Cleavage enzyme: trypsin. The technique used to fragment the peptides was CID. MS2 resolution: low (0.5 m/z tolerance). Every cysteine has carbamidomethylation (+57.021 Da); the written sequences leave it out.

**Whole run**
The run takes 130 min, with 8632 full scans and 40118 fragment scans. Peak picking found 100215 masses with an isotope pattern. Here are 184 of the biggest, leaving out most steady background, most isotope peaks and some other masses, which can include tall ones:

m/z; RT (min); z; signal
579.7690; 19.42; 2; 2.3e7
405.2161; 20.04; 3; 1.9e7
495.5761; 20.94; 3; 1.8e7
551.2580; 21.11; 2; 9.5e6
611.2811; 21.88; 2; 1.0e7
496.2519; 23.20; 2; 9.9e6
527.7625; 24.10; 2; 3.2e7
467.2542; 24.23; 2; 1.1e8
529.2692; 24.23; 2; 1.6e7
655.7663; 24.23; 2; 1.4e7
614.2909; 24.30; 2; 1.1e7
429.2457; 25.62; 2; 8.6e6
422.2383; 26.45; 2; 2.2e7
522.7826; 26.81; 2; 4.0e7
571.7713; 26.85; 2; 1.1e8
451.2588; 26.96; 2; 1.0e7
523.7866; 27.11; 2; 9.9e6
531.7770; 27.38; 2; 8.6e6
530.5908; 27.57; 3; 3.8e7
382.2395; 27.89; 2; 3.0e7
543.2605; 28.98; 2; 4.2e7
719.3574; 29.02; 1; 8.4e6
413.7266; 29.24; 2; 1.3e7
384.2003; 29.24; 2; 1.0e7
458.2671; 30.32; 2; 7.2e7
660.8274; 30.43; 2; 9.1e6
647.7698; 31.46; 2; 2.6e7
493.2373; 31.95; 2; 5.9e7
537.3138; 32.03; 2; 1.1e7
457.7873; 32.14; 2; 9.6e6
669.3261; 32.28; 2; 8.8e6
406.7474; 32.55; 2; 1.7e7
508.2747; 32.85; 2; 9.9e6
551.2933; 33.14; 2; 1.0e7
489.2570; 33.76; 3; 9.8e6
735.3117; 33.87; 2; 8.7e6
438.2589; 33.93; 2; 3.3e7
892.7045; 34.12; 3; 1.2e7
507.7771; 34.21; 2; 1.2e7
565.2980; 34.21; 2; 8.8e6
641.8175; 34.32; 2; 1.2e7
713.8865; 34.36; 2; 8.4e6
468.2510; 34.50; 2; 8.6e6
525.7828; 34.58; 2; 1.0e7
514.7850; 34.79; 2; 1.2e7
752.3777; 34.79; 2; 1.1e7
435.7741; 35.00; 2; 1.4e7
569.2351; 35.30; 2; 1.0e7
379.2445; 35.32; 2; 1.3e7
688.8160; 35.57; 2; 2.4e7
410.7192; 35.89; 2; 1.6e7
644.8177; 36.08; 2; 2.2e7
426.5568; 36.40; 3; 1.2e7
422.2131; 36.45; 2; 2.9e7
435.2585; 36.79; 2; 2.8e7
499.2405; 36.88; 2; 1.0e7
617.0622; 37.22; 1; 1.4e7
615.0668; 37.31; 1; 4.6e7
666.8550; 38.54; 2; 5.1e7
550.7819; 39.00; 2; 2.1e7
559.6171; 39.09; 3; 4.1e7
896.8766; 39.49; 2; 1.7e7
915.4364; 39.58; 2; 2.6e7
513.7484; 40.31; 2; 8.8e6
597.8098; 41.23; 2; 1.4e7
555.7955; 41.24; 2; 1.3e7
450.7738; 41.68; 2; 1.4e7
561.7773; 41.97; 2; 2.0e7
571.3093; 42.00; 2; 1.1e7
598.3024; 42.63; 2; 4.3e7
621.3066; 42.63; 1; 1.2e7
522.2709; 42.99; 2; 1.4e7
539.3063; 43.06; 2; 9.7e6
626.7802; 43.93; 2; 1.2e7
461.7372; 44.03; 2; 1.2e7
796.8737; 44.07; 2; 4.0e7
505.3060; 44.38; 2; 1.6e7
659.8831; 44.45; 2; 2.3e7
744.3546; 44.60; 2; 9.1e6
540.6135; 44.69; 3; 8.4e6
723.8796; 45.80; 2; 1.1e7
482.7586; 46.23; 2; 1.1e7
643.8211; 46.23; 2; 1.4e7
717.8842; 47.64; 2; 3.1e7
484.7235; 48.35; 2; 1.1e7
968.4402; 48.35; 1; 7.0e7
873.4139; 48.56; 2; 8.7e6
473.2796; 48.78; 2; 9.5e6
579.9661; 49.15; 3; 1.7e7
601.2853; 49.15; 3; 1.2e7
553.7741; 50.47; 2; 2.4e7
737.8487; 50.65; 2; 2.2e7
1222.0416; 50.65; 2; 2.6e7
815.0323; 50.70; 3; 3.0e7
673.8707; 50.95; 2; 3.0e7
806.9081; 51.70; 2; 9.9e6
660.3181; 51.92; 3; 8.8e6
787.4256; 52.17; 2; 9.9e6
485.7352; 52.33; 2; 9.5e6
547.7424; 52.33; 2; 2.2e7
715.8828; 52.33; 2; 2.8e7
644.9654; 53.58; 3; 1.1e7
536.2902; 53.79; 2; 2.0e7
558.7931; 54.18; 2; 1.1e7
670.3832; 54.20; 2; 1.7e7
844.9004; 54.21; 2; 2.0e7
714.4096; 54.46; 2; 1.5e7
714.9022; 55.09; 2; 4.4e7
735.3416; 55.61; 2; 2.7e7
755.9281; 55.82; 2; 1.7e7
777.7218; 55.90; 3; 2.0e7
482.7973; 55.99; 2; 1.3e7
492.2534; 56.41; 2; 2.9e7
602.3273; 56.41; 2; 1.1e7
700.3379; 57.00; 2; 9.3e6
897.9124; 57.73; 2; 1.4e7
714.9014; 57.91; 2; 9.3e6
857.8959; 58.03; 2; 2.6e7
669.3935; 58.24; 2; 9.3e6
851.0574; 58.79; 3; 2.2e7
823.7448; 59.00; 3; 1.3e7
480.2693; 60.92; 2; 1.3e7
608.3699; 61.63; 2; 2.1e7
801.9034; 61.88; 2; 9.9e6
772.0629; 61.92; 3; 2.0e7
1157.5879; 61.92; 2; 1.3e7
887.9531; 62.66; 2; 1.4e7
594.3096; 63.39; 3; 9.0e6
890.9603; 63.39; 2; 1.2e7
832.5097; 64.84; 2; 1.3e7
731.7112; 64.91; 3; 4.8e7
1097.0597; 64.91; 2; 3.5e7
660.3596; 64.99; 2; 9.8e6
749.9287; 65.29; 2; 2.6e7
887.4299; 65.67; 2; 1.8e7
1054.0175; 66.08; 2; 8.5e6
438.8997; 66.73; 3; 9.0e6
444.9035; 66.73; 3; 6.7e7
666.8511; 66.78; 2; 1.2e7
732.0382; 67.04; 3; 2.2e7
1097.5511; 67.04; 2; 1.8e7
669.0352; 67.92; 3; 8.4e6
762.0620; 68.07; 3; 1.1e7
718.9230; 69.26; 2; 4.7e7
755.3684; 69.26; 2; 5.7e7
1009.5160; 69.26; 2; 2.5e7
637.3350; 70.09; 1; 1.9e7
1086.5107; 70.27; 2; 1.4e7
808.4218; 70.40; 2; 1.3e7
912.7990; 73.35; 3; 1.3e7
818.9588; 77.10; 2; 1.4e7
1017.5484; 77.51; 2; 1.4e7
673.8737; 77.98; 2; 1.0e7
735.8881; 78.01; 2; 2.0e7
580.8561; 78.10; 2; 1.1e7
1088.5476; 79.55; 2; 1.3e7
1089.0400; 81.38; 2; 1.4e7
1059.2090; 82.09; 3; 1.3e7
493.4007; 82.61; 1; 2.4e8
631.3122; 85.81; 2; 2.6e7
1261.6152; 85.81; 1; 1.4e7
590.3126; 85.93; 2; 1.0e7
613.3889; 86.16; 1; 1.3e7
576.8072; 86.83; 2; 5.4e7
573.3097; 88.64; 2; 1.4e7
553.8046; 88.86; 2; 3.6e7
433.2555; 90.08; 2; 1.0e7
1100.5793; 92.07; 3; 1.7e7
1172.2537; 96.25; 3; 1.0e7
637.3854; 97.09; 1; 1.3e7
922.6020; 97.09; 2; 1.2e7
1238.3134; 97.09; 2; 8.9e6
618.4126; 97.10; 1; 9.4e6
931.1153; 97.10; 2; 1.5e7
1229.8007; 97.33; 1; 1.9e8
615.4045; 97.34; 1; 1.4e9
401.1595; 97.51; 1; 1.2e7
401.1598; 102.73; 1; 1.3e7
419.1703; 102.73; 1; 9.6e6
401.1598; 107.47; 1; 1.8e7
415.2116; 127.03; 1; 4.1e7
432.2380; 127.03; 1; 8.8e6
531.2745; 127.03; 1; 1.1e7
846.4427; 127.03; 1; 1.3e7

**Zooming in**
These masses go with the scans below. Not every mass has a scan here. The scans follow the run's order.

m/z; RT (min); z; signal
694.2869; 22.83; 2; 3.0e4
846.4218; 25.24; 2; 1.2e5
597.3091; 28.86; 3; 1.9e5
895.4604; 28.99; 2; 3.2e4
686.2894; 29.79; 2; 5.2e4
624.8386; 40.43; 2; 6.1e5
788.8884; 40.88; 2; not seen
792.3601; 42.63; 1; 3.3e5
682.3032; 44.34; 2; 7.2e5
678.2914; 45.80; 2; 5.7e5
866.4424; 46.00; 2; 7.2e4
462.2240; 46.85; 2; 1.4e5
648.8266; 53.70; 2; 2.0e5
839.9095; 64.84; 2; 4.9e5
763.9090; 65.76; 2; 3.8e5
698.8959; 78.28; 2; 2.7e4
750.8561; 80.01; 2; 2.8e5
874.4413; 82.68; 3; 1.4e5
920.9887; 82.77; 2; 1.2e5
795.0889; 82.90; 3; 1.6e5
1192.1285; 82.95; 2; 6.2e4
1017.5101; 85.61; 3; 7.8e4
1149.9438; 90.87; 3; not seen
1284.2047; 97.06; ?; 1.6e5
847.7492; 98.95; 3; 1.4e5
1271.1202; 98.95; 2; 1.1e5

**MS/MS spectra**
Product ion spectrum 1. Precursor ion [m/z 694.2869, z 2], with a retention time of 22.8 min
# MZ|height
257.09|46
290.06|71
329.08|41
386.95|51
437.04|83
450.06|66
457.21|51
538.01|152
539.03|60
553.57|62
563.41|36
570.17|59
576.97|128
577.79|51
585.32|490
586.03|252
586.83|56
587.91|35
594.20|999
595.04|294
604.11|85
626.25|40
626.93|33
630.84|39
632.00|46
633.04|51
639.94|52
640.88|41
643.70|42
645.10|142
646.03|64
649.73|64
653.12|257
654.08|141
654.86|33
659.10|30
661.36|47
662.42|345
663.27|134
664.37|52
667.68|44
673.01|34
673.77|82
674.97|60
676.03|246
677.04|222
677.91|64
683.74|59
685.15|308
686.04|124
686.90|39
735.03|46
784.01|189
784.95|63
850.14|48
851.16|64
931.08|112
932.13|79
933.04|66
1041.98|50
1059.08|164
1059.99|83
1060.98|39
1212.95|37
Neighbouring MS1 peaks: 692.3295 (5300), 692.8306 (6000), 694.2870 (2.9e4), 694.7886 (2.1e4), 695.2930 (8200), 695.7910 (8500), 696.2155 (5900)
Matched peaks: 290.06: y2; 329.08: b3; 437.04: y3; 538.01: y4; 539.03: y4 13C; 585.32: y9-18^2; 586.03: b5-18; 594.20: y9^2; 604.11: b5; 643.70: y10^2; 653.12: y5; 654.08: y5 13C; 685.15: prec-18^2; 735.03: b6; 784.01: y6; 784.95: y6 13C; 850.14: b7; 931.08: y7; 932.13: y7 13C; 1059.08: y8; 1059.99: y8 13C
Proposed sequence: TVQQM(ox)MDTM(ox)DR
How sure: 90%
Close rivals: TVQQMM(ox)DTM(ox)DR (confidence 5%)

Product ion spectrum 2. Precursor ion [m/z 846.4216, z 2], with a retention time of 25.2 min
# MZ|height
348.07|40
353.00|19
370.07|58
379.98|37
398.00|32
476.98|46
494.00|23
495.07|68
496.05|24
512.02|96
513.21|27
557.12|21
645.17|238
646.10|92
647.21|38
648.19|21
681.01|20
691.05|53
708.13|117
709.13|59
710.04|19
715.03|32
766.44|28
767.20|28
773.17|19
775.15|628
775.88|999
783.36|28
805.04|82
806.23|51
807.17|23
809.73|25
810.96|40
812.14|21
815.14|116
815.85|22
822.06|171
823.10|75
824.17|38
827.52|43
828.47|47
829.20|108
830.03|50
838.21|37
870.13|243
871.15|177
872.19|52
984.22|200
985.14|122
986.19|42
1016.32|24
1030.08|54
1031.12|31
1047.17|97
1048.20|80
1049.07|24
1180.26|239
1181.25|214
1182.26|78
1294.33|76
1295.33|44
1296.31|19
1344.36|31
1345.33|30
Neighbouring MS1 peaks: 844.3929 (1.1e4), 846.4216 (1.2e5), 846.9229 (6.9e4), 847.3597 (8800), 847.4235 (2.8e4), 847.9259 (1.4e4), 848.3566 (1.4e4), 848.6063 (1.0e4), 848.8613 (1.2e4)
Matched peaks: 370.07: a5; 379.98: b5-18; 398.00: b5; 476.98: y4; 494.00: b6-18; 495.07: b6-17; 496.05: b6-17 13C; 512.02: b6; 513.21: b6 13C; 645.17: y6; 646.10: y6 13C; 691.05: b8-17; 708.13: b8; 709.13: b8 13C; 773.17: y7; 775.15: y15^2; 805.04: b9-17; 806.23: b9-17 13C; 822.06: b9; 823.10: b9 13C; 870.13: y8; 984.22: y9; 985.14: y9 13C; 1047.17: b11; 1048.20: b11 13C; 1180.26: y11; 1181.25: y11 13C; 1294.33: y12; 1295.33: y12 13C; 1344.36: b14; 1345.33: b14 13C
Proposed sequence: AAPSANPVNPQPAESNK
How sure: 99%

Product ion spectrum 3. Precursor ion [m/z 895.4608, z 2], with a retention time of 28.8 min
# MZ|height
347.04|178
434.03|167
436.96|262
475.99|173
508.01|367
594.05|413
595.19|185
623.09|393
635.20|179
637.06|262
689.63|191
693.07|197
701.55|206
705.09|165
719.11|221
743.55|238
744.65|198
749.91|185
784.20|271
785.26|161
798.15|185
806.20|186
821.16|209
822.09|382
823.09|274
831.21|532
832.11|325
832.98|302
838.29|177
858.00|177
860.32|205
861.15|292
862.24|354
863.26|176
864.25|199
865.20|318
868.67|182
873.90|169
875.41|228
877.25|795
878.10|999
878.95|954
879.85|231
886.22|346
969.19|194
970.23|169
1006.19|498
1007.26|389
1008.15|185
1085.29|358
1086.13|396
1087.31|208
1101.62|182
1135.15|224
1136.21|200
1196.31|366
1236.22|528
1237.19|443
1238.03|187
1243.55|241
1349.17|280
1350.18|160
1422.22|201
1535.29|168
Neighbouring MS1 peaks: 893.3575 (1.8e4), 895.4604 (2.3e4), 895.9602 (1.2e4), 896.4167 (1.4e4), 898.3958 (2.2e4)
Matched peaks: 434.03: y4; 594.05: y5; 595.19: y5 13C; 637.06: b6-18; 693.07: y6; 784.20: b7; 785.26: b7 13C; 821.16: y7; 822.09: b15^2 or y15-18^2; 831.21: y15^2; 886.22: prec-18^2; 969.19: b9; 1006.19: y9; 1007.26: y9 13C; 1135.15: y10; 1136.21: y10 13C; 1196.31: b11; 1236.22: y11; 1237.19: y11 13C; 1349.17: y12; 1350.18: y12 13C
Proposed sequence: KQLALTEGQQVCGETK
How sure: 99%

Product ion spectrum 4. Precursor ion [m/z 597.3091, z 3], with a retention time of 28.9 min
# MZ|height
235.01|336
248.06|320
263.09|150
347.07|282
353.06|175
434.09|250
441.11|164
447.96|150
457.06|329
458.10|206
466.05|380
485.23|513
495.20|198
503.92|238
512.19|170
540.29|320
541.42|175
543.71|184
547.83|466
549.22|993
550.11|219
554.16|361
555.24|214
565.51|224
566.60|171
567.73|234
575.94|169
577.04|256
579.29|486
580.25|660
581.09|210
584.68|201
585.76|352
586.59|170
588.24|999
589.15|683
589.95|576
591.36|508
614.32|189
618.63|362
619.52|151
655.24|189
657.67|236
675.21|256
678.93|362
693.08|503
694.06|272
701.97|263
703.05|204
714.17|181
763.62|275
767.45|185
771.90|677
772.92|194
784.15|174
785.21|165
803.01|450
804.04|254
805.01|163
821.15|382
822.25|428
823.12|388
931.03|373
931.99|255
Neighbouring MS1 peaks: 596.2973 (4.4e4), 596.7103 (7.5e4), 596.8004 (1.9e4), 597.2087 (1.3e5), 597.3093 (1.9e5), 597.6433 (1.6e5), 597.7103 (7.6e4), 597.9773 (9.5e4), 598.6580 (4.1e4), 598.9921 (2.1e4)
The same neutral mass as scan 3, in a different charge state and at about the same time. The peaks in common include scan 3's b7, y4, y6 and y7.
Matched peaks: 248.06: y2; 347.07: y6^2; 353.06: b3-17; 434.09: y4; 441.11: b4; 485.23: b9^2; 503.92: y9^2; 549.22: b10^2; 554.16: b5; 577.04: y5-17; 591.36: prec-18^3; 618.63: y11^2; 655.24: b6; 675.21: y12^2 or y6-18; 678.93: b12^2; 693.08: y6; 694.06: y6 13C; 767.45: y14^2; 771.90: b14^2; 784.15: b7; 821.15: y7; 822.25: b15^2
Proposed sequence: KQLALTEGQQVCGETK
How sure: 99%

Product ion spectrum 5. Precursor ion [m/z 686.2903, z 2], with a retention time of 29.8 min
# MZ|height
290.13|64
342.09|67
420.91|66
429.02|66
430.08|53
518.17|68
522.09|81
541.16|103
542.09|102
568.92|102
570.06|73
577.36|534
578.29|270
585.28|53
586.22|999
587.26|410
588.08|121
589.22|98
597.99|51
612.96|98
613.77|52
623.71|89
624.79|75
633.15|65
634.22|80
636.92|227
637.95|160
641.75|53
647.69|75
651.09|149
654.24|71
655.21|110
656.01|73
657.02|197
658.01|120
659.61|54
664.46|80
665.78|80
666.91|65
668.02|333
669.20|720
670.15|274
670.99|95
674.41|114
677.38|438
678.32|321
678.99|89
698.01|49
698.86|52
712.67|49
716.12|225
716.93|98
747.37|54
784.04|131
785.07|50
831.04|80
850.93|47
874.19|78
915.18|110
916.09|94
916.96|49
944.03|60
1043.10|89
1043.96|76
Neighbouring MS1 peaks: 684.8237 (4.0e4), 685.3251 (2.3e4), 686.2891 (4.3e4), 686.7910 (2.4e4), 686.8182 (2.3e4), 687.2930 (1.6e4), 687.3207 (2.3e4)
Against scan 1, this peptide measures about 15.99 Da lighter. Recurring here: that scan's y2 and y6. Moved by the same mass: that scan's y3 to 420.91, y4 to 522.09, y5 to 636.92, y7 to 915.18, y8 to 1043.10.
Matched peaks: 290.13: y2; 420.91: y3; 429.02: a4; 522.09: y4; 586.22: y9^2; 636.92: y5; 677.38: prec-18^2; 784.04: y6; 785.07: y6 13C; 915.18: y7; 1043.10: y8
Proposed sequence: TVQQMM(ox)DTMDR
How sure: 95%

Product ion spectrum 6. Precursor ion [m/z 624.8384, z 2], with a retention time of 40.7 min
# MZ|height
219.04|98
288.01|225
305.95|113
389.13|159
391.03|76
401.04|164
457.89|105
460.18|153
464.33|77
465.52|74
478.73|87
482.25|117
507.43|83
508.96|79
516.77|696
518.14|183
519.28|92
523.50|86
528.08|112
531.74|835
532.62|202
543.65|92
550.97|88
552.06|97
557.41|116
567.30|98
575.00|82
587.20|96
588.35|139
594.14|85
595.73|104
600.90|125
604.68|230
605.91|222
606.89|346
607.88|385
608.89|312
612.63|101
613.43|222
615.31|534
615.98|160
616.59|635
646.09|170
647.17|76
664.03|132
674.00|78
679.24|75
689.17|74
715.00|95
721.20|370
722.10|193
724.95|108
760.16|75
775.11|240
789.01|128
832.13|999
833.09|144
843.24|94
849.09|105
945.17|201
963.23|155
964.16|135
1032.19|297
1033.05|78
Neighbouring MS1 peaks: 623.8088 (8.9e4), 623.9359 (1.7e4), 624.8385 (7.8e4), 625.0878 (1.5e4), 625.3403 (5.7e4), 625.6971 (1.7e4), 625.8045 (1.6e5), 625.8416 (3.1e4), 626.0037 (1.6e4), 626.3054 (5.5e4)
Matched peaks: 288.01: y2; 389.13: y3; 460.18: y4; 482.25: y9^2; 528.08: b5; 531.74: y10^2; 616.59: prec-17^2; 721.20: y7; 722.10: y7 13C; 843.24: b9-17; 963.23: y9
Proposed sequence: SVVNQGFGATIR
How sure: 99%

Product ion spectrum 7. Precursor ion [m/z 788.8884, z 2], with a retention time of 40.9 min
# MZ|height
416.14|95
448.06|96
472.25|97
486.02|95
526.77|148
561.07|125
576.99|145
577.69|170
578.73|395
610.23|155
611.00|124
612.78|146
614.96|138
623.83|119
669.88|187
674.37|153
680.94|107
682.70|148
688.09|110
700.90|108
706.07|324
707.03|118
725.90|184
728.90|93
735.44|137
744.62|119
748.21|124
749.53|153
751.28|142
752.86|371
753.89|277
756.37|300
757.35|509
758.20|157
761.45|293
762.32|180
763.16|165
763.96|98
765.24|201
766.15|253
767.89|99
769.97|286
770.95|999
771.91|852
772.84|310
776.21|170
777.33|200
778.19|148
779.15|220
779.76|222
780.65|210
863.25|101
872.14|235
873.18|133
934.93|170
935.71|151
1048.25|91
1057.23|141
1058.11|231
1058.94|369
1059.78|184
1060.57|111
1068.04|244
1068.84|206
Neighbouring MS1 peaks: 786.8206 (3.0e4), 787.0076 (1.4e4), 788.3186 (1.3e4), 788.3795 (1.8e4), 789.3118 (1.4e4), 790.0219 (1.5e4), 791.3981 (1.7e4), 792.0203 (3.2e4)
Matched peaks: no assignments
Proposed sequence: not identified

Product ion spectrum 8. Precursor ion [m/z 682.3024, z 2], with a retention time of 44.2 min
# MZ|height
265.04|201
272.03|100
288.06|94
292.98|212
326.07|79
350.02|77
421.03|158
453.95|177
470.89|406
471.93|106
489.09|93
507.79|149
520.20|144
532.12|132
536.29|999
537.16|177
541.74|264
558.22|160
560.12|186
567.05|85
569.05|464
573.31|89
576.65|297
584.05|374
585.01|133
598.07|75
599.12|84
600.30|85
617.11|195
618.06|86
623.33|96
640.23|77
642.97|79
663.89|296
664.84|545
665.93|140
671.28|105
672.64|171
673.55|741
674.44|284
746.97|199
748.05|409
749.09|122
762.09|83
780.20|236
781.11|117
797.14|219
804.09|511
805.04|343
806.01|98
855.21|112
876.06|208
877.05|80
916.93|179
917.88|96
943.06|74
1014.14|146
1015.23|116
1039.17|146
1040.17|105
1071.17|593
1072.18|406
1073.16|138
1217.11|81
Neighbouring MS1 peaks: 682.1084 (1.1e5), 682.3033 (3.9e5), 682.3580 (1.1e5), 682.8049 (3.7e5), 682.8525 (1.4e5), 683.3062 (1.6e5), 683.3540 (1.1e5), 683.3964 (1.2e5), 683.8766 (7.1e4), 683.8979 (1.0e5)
Matched peaks: 292.98: b2; 350.02: b3; 421.03: y3; 507.79: y8^2; 532.12: a5; 536.29: y9^2; 560.12: b5; 567.05: y4-17; 584.05: y4; 585.01: y4 13C; 599.12: b6-18; 617.11: b6; 618.06: b6 13C; 673.55: prec-18^2; 762.09: b7-18; 780.20: b7; 781.11: b7 13C; 804.09: y6; 805.04: y6 13C; 943.06: b8; 1014.14: y8; 1015.23: y8 13C; 1071.17: y9; 1072.18: y9 13C
Proposed sequence: YEGPLGYYCNK
How sure: 99%

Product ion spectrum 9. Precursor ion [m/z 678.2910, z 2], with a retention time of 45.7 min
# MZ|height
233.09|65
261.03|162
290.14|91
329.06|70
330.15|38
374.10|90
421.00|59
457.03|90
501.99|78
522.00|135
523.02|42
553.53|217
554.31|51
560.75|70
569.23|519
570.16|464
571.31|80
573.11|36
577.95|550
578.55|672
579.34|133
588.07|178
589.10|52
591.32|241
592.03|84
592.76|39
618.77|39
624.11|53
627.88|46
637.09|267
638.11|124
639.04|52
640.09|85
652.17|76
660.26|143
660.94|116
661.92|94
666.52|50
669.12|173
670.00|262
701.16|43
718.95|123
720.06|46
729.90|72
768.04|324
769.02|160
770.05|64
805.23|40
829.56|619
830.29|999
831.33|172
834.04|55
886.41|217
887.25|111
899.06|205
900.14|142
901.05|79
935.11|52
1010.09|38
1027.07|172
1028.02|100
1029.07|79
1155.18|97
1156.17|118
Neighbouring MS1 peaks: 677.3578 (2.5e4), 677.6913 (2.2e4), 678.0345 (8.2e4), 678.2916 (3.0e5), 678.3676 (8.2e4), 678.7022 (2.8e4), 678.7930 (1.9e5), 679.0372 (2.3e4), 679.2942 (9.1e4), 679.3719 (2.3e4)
Against scan 5, the neutral mass is about 16.00 Da lighter. Shared peaks include scan 5's y2, y3, y4 and y5. Moved by the same mass, divided by the ion's charge: that scan's y6 to 768.04, y7 to 899.06, y8 to 1027.07, y9^2 to 578.55.
Matched peaks: 290.14: y2; 329.06: b3; 421.00: y3; 457.03: b4; 522.00: y4; 523.02: y4 13C; 569.23: y9-18^2; 578.55: y9^2; 588.07: b5; 589.10: b5 13C; 637.09: y5; 638.11: y5 13C; 669.12: prec-18^2; 701.16: b6-18; 718.95: b6; 720.06: b6 13C; 768.04: y6; 769.02: y6 13C; 834.04: b7; 899.06: y7; 900.14: y7 13C; 935.11: b8; 1010.09: y8-17; 1027.07: y8; 1028.02: y8 13C; 1155.18: y9
Proposed sequence: TVQQMMDTMDR
How sure: 99%

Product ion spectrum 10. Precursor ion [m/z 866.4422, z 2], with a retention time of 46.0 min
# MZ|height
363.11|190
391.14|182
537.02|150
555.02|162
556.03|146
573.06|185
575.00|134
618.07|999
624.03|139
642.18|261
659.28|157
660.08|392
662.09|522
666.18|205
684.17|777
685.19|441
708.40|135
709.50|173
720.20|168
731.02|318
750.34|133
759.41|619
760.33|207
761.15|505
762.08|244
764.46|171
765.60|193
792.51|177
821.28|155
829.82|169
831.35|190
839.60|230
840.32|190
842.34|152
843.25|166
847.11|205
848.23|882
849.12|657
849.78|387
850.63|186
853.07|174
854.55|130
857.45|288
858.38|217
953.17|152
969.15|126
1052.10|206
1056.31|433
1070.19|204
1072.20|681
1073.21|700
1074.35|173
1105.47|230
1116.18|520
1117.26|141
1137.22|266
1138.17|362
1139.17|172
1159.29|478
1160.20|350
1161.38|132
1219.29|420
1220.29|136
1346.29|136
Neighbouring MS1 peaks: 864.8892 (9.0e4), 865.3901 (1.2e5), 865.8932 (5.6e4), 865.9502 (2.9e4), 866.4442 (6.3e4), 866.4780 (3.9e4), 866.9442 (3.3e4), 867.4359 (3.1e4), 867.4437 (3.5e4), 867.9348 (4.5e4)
Matched peaks: 555.02: b6-18; 573.06: b6; 642.18: b7-18; 660.08: b7; 662.09: y6; 759.41: y15^2; 761.15: y7; 762.08: y7 13C; 857.45: prec-18^2; 1072.20: y10; 1159.29: y11; 1160.20: y11 13C
Proposed sequence: TLTAGESPTIVDTDVGR
How sure: 90%

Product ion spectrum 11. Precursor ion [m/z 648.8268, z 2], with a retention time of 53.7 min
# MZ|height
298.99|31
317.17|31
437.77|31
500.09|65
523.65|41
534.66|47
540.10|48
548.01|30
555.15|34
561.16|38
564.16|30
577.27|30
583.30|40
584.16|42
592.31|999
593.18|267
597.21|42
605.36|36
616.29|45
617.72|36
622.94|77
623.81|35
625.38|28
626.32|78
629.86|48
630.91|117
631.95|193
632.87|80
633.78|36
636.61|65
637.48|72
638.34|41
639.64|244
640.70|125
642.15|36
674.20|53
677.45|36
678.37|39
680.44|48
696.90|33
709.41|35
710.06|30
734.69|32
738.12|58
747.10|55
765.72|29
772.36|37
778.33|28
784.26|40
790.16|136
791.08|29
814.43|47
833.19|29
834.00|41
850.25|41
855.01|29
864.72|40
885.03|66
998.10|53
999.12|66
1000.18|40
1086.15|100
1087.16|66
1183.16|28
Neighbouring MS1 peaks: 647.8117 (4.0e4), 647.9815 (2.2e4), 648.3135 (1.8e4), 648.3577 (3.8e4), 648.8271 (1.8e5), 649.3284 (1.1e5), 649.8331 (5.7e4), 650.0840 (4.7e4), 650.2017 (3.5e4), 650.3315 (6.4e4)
Matched peaks: 592.31: y10^2; 622.94: y5; 623.81: y5 13C; 639.64: prec-18^2; 674.20: b6; 738.12: y6; 885.03: y7; 999.12: y8; 1000.18: y8 13C; 1086.15: y9; 1087.16: y9 13C; 1183.16: y10
Proposed sequence: IPSNFDAYLEK
How sure: 98%

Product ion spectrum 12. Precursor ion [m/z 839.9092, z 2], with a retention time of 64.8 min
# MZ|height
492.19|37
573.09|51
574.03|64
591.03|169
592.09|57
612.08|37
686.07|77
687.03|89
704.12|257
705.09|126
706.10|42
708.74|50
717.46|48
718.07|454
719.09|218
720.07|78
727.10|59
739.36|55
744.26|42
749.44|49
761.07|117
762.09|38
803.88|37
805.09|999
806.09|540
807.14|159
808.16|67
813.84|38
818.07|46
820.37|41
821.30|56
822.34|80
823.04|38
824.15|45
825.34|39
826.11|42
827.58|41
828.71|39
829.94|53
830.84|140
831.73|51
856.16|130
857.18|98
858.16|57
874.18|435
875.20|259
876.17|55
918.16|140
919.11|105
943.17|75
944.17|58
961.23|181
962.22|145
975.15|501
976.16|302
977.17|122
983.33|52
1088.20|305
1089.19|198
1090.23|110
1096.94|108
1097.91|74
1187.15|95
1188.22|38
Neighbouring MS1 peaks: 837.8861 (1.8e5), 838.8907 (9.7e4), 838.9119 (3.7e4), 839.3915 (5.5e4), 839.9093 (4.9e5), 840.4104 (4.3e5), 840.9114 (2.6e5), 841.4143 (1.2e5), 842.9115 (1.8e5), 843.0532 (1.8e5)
Matched peaks: 573.09: b5-18; 574.03: b5-17; 591.03: b5; 592.09: b5 13C; 686.07: b6-18; 687.03: b6-17; 704.12: b6; 705.09: b6 13C; 708.74: y13^2; 718.07: y6; 719.09: y6 13C; 761.07: b7; 762.09: b7 13C; 805.09: y7; 806.09: y7 13C; 830.84: prec-18^2; 856.16: b8-18; 874.18: b8; 875.20: b8 13C; 918.16: y8; 919.11: y8 13C; 943.17: b9-18; 961.23: b9; 975.15: y9; 976.16: y9 13C; 1088.20: y10; 1089.19: y10 13C
Proposed sequence: FDTQVLGLSPEDAMR
How sure: 99%

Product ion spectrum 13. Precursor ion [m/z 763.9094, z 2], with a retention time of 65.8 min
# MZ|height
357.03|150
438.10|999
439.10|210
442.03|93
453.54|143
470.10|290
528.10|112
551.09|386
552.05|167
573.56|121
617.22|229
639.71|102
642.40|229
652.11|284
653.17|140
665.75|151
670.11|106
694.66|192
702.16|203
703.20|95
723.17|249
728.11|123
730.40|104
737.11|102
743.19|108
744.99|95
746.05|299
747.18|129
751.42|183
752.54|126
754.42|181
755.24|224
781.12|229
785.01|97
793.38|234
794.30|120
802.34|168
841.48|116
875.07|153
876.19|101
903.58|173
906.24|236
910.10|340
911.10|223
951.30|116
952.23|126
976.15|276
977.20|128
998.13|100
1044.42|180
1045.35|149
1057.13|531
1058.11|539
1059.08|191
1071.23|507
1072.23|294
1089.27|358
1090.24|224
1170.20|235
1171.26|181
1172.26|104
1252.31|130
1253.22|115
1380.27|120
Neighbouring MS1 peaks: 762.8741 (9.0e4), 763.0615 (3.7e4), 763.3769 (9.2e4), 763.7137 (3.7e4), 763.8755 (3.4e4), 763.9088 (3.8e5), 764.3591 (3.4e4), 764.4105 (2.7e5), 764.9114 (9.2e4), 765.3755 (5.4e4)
Matched peaks: 357.03: b4; 438.10: y3; 439.10: y3 13C; 442.03: a5; 470.10: b5; 551.09: y4; 552.05: y4 13C; 617.22: b6; 652.11: y5; 653.17: y5 13C; 728.11: b7-18; 746.05: b7; 747.18: b7 13C; 781.12: y6; 875.07: b8; 876.19: b8 13C; 910.10: y7; 911.10: y7 13C; 976.15: b9; 977.20: b9 13C; 1057.13: y8; 1071.23: b10-18; 1072.23: b10-18 13C; 1089.27: b10; 1090.24: b10 13C; 1170.20: y9; 1171.26: y9 13C; 1252.31: b11; 1253.22: b11 13C; 1380.27: b12
Proposed sequence: SGVILFEETLYQK
How sure: 99%

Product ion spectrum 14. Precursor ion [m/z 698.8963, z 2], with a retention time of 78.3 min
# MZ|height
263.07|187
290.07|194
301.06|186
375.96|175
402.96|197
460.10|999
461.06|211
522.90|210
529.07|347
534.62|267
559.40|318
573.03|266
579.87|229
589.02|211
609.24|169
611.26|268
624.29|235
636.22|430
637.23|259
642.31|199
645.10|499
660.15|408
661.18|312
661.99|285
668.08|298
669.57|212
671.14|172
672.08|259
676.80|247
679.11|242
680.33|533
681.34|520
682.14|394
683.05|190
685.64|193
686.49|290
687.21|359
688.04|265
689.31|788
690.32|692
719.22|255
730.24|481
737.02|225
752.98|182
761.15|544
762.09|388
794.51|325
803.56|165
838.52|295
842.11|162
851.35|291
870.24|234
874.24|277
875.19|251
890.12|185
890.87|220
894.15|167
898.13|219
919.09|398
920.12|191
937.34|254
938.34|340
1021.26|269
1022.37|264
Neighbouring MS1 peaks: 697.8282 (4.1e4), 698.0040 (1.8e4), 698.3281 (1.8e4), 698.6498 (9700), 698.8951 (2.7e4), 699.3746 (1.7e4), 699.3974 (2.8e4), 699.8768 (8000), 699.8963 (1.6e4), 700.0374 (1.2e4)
Matched peaks: 263.07: b2; 290.07: y2; 375.96: b3; 402.96: y3; 460.10: y4; 461.06: y4 13C; 573.03: y5; 636.22: b5; 660.15: y6; 719.22: b6-18; 761.15: y7; 874.24: y8; 937.34: b8; 1021.26: y9
Proposed sequence: VYLFLTSLGIDR
How sure: 99%

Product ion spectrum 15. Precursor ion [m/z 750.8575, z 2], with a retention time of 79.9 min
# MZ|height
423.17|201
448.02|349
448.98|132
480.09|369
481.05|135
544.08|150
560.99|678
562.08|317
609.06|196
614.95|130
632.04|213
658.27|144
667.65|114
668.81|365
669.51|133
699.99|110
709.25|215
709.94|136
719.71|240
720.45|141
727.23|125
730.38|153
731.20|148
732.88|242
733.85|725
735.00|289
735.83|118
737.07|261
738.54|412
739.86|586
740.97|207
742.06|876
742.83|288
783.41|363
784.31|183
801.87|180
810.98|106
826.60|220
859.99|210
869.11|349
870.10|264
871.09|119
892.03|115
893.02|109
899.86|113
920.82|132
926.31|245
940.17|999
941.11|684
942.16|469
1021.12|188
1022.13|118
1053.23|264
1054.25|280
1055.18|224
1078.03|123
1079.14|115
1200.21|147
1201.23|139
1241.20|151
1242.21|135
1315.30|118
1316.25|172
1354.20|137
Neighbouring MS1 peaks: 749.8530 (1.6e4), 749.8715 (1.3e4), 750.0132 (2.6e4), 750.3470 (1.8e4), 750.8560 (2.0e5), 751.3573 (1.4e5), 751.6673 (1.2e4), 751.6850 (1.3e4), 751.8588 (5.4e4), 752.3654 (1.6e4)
Matched peaks: 423.17: y3; 448.02: b4; 448.98: b4 13C; 480.09: y4; 481.05: y4 13C; 544.08: b5-17; 560.99: b5; 562.08: b5 13C; 609.06: y5; 614.95: b6-17; 632.04: b6; 658.27: y11^2; 869.11: y7; 892.03: b8; 940.17: y8; 941.11: y8 13C; 1021.12: b9; 1022.13: b9 13C; 1053.23: y9; 1078.03: b10; 1200.21: y10; 1201.23: y10 13C; 1241.20: b11; 1242.21: b11 13C; 1315.30: y11; 1354.20: b12
Proposed sequence: NADFIAEMEGYLK
How sure: 98%

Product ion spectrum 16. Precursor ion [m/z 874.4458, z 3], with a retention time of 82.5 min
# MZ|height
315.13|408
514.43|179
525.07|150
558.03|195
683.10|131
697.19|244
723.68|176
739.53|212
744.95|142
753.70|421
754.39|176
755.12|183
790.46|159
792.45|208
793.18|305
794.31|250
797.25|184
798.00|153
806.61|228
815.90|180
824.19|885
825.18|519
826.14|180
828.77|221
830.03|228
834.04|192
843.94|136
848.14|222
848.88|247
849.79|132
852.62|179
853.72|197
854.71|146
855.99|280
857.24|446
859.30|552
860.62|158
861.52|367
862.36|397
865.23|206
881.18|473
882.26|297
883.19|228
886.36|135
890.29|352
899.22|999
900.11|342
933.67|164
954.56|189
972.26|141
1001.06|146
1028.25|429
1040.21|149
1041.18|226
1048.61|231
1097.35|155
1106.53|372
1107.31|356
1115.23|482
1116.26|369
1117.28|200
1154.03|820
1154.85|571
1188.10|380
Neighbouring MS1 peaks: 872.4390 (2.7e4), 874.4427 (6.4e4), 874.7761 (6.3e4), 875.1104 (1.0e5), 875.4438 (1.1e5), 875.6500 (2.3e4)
Matched peaks: 315.13: y3; 525.07: y5; 558.03: y11^2; 697.19: b13^2; 753.70: b14^2; 793.18: y15^2; 797.25: b15^2; 824.19: y8; 825.18: y8 13C; 828.77: y16^2; 848.14: b8-18; 881.18: y9; 882.26: y9 13C; 890.29: b17-18^2; 899.22: b17^2; 1028.25: y10; 1048.61: b20^2; 1106.53: y22^2; 1115.23: y11; 1116.26: y11 13C; 1154.03: b22^2; 1188.10: y23^2
Proposed sequence: DMYSALNAVAGHYISFGPTTPIPAK
How sure: 90%

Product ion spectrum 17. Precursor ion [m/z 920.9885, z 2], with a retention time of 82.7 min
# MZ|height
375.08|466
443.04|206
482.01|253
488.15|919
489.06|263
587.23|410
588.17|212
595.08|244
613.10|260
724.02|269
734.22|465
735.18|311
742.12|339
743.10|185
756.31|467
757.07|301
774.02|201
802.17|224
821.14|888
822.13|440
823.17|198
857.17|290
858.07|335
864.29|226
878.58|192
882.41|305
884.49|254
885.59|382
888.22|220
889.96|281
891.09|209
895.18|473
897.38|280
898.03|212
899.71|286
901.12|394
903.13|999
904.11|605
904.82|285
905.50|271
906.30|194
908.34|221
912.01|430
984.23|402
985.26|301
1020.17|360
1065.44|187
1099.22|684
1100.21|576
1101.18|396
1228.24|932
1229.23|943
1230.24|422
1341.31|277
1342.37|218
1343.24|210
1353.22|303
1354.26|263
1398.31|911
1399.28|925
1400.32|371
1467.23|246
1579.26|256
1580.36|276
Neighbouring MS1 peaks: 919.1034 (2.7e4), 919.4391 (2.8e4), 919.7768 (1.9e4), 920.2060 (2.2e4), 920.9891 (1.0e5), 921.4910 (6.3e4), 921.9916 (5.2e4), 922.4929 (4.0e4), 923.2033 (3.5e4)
Matched peaks: 375.08: y3; 443.04: b4; 482.01: b5-18; 488.15: y4; 489.06: y4 13C; 587.23: y5; 588.17: y5 13C; 595.08: b6-18; 613.10: b6; 724.02: b7-18; 734.22: y6; 742.12: b7; 743.10: b7 13C; 756.31: y13^2; 821.14: y7; 822.13: y7 13C; 857.17: b8; 864.29: y15^2; 912.01: prec-18^2; 984.23: y8; 985.26: y8 13C; 1020.17: b9; 1099.22: y9; 1100.21: y9 13C; 1228.24: y10; 1341.31: y11; 1342.37: y11 13C; 1353.22: b12; 1354.26: b12 13C; 1398.31: y12; 1399.28: y12 13C
Proposed sequence: LSEIGLEDYSFVLLSR
How sure: 99%

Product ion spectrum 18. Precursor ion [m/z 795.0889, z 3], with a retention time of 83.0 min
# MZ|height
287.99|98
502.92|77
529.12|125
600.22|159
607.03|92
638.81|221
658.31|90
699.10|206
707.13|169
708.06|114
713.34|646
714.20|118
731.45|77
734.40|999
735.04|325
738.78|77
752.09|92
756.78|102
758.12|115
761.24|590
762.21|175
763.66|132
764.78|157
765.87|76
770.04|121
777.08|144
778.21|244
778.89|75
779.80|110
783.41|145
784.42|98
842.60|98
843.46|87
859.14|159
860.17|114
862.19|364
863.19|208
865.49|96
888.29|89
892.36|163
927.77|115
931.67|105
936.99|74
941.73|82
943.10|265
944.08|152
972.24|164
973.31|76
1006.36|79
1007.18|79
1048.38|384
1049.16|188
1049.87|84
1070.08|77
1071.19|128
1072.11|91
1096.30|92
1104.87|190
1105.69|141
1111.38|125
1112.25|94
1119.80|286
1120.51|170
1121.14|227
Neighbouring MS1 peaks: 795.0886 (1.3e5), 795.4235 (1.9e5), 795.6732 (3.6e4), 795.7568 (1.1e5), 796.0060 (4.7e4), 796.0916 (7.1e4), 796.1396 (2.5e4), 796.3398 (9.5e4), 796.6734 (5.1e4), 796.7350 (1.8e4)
Matched peaks: 287.99: y2; 529.12: y4; 600.22: y5; 607.03: b5; 699.10: y6; 761.24: b14^2; 842.60: b15^2; 862.19: y7; 863.19: y7 13C; 892.36: b16^2; 927.77: b17^2; 1048.38: b19^2; 1104.87: b20^2
Proposed sequence: TYTQIAEETGLTNVYVAQLLR
How sure: 90%

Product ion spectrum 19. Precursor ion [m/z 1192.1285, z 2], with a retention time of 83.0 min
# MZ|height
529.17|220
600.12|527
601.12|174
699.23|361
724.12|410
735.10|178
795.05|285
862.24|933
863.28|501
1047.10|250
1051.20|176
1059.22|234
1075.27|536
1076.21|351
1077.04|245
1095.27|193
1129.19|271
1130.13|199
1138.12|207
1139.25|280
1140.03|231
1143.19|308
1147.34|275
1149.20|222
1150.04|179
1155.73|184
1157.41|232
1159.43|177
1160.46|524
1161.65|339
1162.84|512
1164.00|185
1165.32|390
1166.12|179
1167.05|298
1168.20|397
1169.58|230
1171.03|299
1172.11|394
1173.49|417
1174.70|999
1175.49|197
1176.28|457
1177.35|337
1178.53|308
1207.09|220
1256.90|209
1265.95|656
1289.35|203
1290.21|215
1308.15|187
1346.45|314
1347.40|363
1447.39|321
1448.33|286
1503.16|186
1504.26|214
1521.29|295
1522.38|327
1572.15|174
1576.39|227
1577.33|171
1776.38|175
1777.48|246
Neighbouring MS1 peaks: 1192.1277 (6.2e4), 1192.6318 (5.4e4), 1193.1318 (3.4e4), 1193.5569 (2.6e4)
Same neutral mass as scan 18, in a different charge state and at about the same time. Shared peaks include that scan's y4, y5, y6 and y7.
Matched peaks: 529.17: y4; 600.12: y5; 601.12: y5 13C; 699.23: y6; 724.12: y13^2; 862.24: y7; 863.28: y7 13C; 1075.27: y9; 1076.21: y9 13C; 1159.43: y10-17; 1176.28: y10; 1177.35: y10 13C; 1207.09: b11; 1289.35: y11; 1290.21: b12-18; 1308.15: b12; 1346.45: y12; 1447.39: y13; 1448.33: y13 13C; 1521.29: b14; 1522.38: b14 13C; 1576.39: y14; 1577.33: y14 13C
Proposed sequence: TYTQIAEETGLTNVYVAQLLR
How sure: 99%

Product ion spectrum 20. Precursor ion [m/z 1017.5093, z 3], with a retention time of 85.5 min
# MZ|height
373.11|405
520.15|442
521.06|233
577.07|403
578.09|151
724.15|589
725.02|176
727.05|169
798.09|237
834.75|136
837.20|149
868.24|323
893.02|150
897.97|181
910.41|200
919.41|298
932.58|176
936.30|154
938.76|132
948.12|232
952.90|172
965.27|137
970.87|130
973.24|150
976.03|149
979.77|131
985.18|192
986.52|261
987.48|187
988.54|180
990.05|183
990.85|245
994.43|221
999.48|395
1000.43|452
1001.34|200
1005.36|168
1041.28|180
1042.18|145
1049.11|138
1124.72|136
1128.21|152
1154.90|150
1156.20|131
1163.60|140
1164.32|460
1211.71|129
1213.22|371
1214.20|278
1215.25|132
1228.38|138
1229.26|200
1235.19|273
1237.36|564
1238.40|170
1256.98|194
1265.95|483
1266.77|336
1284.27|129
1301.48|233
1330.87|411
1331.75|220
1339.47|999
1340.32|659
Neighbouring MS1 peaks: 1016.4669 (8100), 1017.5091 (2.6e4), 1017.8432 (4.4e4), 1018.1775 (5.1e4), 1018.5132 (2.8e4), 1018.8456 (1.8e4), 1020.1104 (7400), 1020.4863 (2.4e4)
Matched peaks: 373.11: y3; 520.15: y4; 577.07: y5; 578.09: y5 13C; 724.15: y6; 725.02: y6 13C; 727.05: b15^2; 798.09: b8; 834.75: y16^2; 837.20: y7; 910.41: b19-18^2; 919.41: b19^2; 948.12: b20^2; 1041.28: y9; 1042.18: y9 13C; 1154.90: b24-18^2; 1156.20: y10; 1164.32: b24^2; 1213.22: y11; 1214.20: y11 13C; 1237.36: b25^2; 1256.98: b26-18^2; 1265.95: b26^2; 1284.27: y12 or y25^2; 1339.47: b27^2
Proposed sequence: APAKDDSIPEISSAAELAAGDGFLFGFPTR
How sure: 90%

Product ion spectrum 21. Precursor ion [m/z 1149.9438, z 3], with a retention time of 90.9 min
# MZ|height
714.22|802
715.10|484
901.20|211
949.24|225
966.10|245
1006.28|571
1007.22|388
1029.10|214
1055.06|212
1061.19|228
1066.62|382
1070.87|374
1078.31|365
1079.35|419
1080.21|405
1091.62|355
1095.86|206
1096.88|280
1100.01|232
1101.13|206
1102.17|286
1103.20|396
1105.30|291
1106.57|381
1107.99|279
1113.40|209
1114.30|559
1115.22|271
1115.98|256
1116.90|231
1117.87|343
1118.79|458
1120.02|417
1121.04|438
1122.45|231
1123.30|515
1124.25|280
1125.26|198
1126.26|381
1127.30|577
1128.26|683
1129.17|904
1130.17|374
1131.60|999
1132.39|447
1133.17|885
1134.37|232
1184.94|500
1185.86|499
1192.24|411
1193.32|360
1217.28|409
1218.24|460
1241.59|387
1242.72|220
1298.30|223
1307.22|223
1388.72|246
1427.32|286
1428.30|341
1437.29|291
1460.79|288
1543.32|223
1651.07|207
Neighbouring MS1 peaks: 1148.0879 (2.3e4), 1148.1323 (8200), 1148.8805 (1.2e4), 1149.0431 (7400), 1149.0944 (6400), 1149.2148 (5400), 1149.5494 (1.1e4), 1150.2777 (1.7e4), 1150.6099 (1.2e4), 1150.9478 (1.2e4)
Matched peaks: 901.20: y8; 966.10: b9; 1006.28: y19^2; 1029.10: y9; 1070.87: y20^2; 1079.35: b10; 1113.40: y10-17; 1128.26: y21^2; 1184.94: y22^2; 1192.24: b11; 1193.32: b11 13C; 1217.28: y11; 1241.59: y23^2; 1298.30: y24^2; 1427.32: y13; 1460.79: y27^2; 1651.07: b31^2
Proposed sequence: TLANQPEVLLLDEPTSALDPISTQNIEDALVK
How sure: 90%

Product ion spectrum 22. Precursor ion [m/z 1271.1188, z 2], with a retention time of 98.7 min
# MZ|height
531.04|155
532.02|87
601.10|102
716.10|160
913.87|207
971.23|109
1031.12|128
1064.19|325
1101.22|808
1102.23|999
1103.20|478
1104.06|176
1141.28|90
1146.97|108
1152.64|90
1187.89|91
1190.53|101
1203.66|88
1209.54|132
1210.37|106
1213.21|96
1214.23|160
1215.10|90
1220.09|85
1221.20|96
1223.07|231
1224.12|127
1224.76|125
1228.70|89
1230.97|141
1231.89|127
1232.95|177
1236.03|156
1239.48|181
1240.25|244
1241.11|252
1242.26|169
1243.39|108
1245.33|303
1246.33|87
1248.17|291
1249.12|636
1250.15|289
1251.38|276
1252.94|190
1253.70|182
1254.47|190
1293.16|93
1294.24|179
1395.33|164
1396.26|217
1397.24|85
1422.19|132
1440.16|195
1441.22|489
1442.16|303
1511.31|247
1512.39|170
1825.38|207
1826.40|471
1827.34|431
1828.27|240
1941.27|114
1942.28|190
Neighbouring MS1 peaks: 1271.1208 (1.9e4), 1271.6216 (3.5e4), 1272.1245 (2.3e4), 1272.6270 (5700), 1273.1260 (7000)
Matched peaks: 531.04: y5; 601.10: b5; 716.10: b6; 1031.12: b9; 1064.19: y19^2; 1101.22: y11; 1248.17: y12; 1293.16: b11; 1395.33: y13; 1422.19: b12-18; 1440.16: b12; 1826.40: b16; 1827.34: b16 13C
Proposed sequence: SLDVWDPFADFFPSTTALSAPTR
How sure: 65%

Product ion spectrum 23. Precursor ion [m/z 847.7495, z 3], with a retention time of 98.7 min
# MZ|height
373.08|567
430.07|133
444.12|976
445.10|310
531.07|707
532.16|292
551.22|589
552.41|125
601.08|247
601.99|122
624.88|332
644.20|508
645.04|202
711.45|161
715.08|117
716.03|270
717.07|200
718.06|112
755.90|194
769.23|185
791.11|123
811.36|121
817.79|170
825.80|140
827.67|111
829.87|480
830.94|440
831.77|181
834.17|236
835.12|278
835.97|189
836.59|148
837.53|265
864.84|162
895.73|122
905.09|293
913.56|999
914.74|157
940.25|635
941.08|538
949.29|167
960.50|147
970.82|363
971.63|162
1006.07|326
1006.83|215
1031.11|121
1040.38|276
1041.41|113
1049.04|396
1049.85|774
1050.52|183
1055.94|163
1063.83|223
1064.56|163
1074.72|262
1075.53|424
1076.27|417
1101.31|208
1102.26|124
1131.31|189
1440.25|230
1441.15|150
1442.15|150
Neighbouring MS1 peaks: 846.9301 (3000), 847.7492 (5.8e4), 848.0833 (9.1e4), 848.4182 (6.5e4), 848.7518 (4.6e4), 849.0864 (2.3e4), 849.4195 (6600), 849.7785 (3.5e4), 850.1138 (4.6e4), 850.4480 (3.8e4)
Matched peaks: 373.08: y3; 444.12: y4; 445.10: y4 13C; 531.07: y5; 532.16: y5 13C; 551.22: y11^2; 601.08: b5; 601.99: b5 13C; 624.88: y12^2; 644.20: y6; 645.04: y6 13C; 755.90: y14^2; 769.23: b13^2; 791.11: y15^2; 864.84: y16^2; 913.56: y17^2; 940.25: b17-18^2; 949.29: b17^2; 970.82: y18^2; 1006.07: b18^2; 1040.38: b19-18^2; 1049.85: b19^2; 1063.83: y19^2; 1101.31: y11; 1102.26: y11 13C
Proposed sequence: SLDVWDPFADFFPSTTALSAPTR
How sure: 99%

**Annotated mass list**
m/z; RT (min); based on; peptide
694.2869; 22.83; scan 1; TVQQM(ox)MDTM(ox)DR (site uncertain)
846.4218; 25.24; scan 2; AAPSANPVNPQPAESNK
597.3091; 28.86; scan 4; KQLALTEGQQVCGETK
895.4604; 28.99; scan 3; KQLALTEGQQVCGETK
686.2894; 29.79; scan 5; TVQQMM(ox)DTMDR
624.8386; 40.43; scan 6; SVVNQGFGATIR
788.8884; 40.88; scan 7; no label
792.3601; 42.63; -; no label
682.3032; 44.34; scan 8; YEGPLGYYCNK
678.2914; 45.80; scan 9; TVQQMMDTMDR
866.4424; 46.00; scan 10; TLTAGESPTIVDTDVGR
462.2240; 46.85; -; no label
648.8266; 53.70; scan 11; IPSNFDAYLEK
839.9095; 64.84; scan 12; FDTQVLGLSPEDAMR
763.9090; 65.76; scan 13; SGVILFEETLYQK
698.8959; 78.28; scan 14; VYLFLTSLGIDR
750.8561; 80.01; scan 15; NADFIAEMEGYLK
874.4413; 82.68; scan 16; DMYSALNAVAGHYISFGPTTPIPAK
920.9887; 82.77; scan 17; LSEIGLEDYSFVLLSR
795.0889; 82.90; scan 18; TYTQIAEETGLTNVYVAQLLR
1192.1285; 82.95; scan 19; TYTQIAEETGLTNVYVAQLLR
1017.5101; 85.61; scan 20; APAKDDSIPEISSAAELAAGDGFLFGFPTR
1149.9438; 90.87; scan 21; TLANQPEVLLLDEPTSALDPISTQNIEDALVK
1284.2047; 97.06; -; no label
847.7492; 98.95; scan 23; SLDVWDPFADFFPSTTALSAPTR
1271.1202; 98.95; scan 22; SLDVWDPFADFFPSTTALSAPTR (uncertain)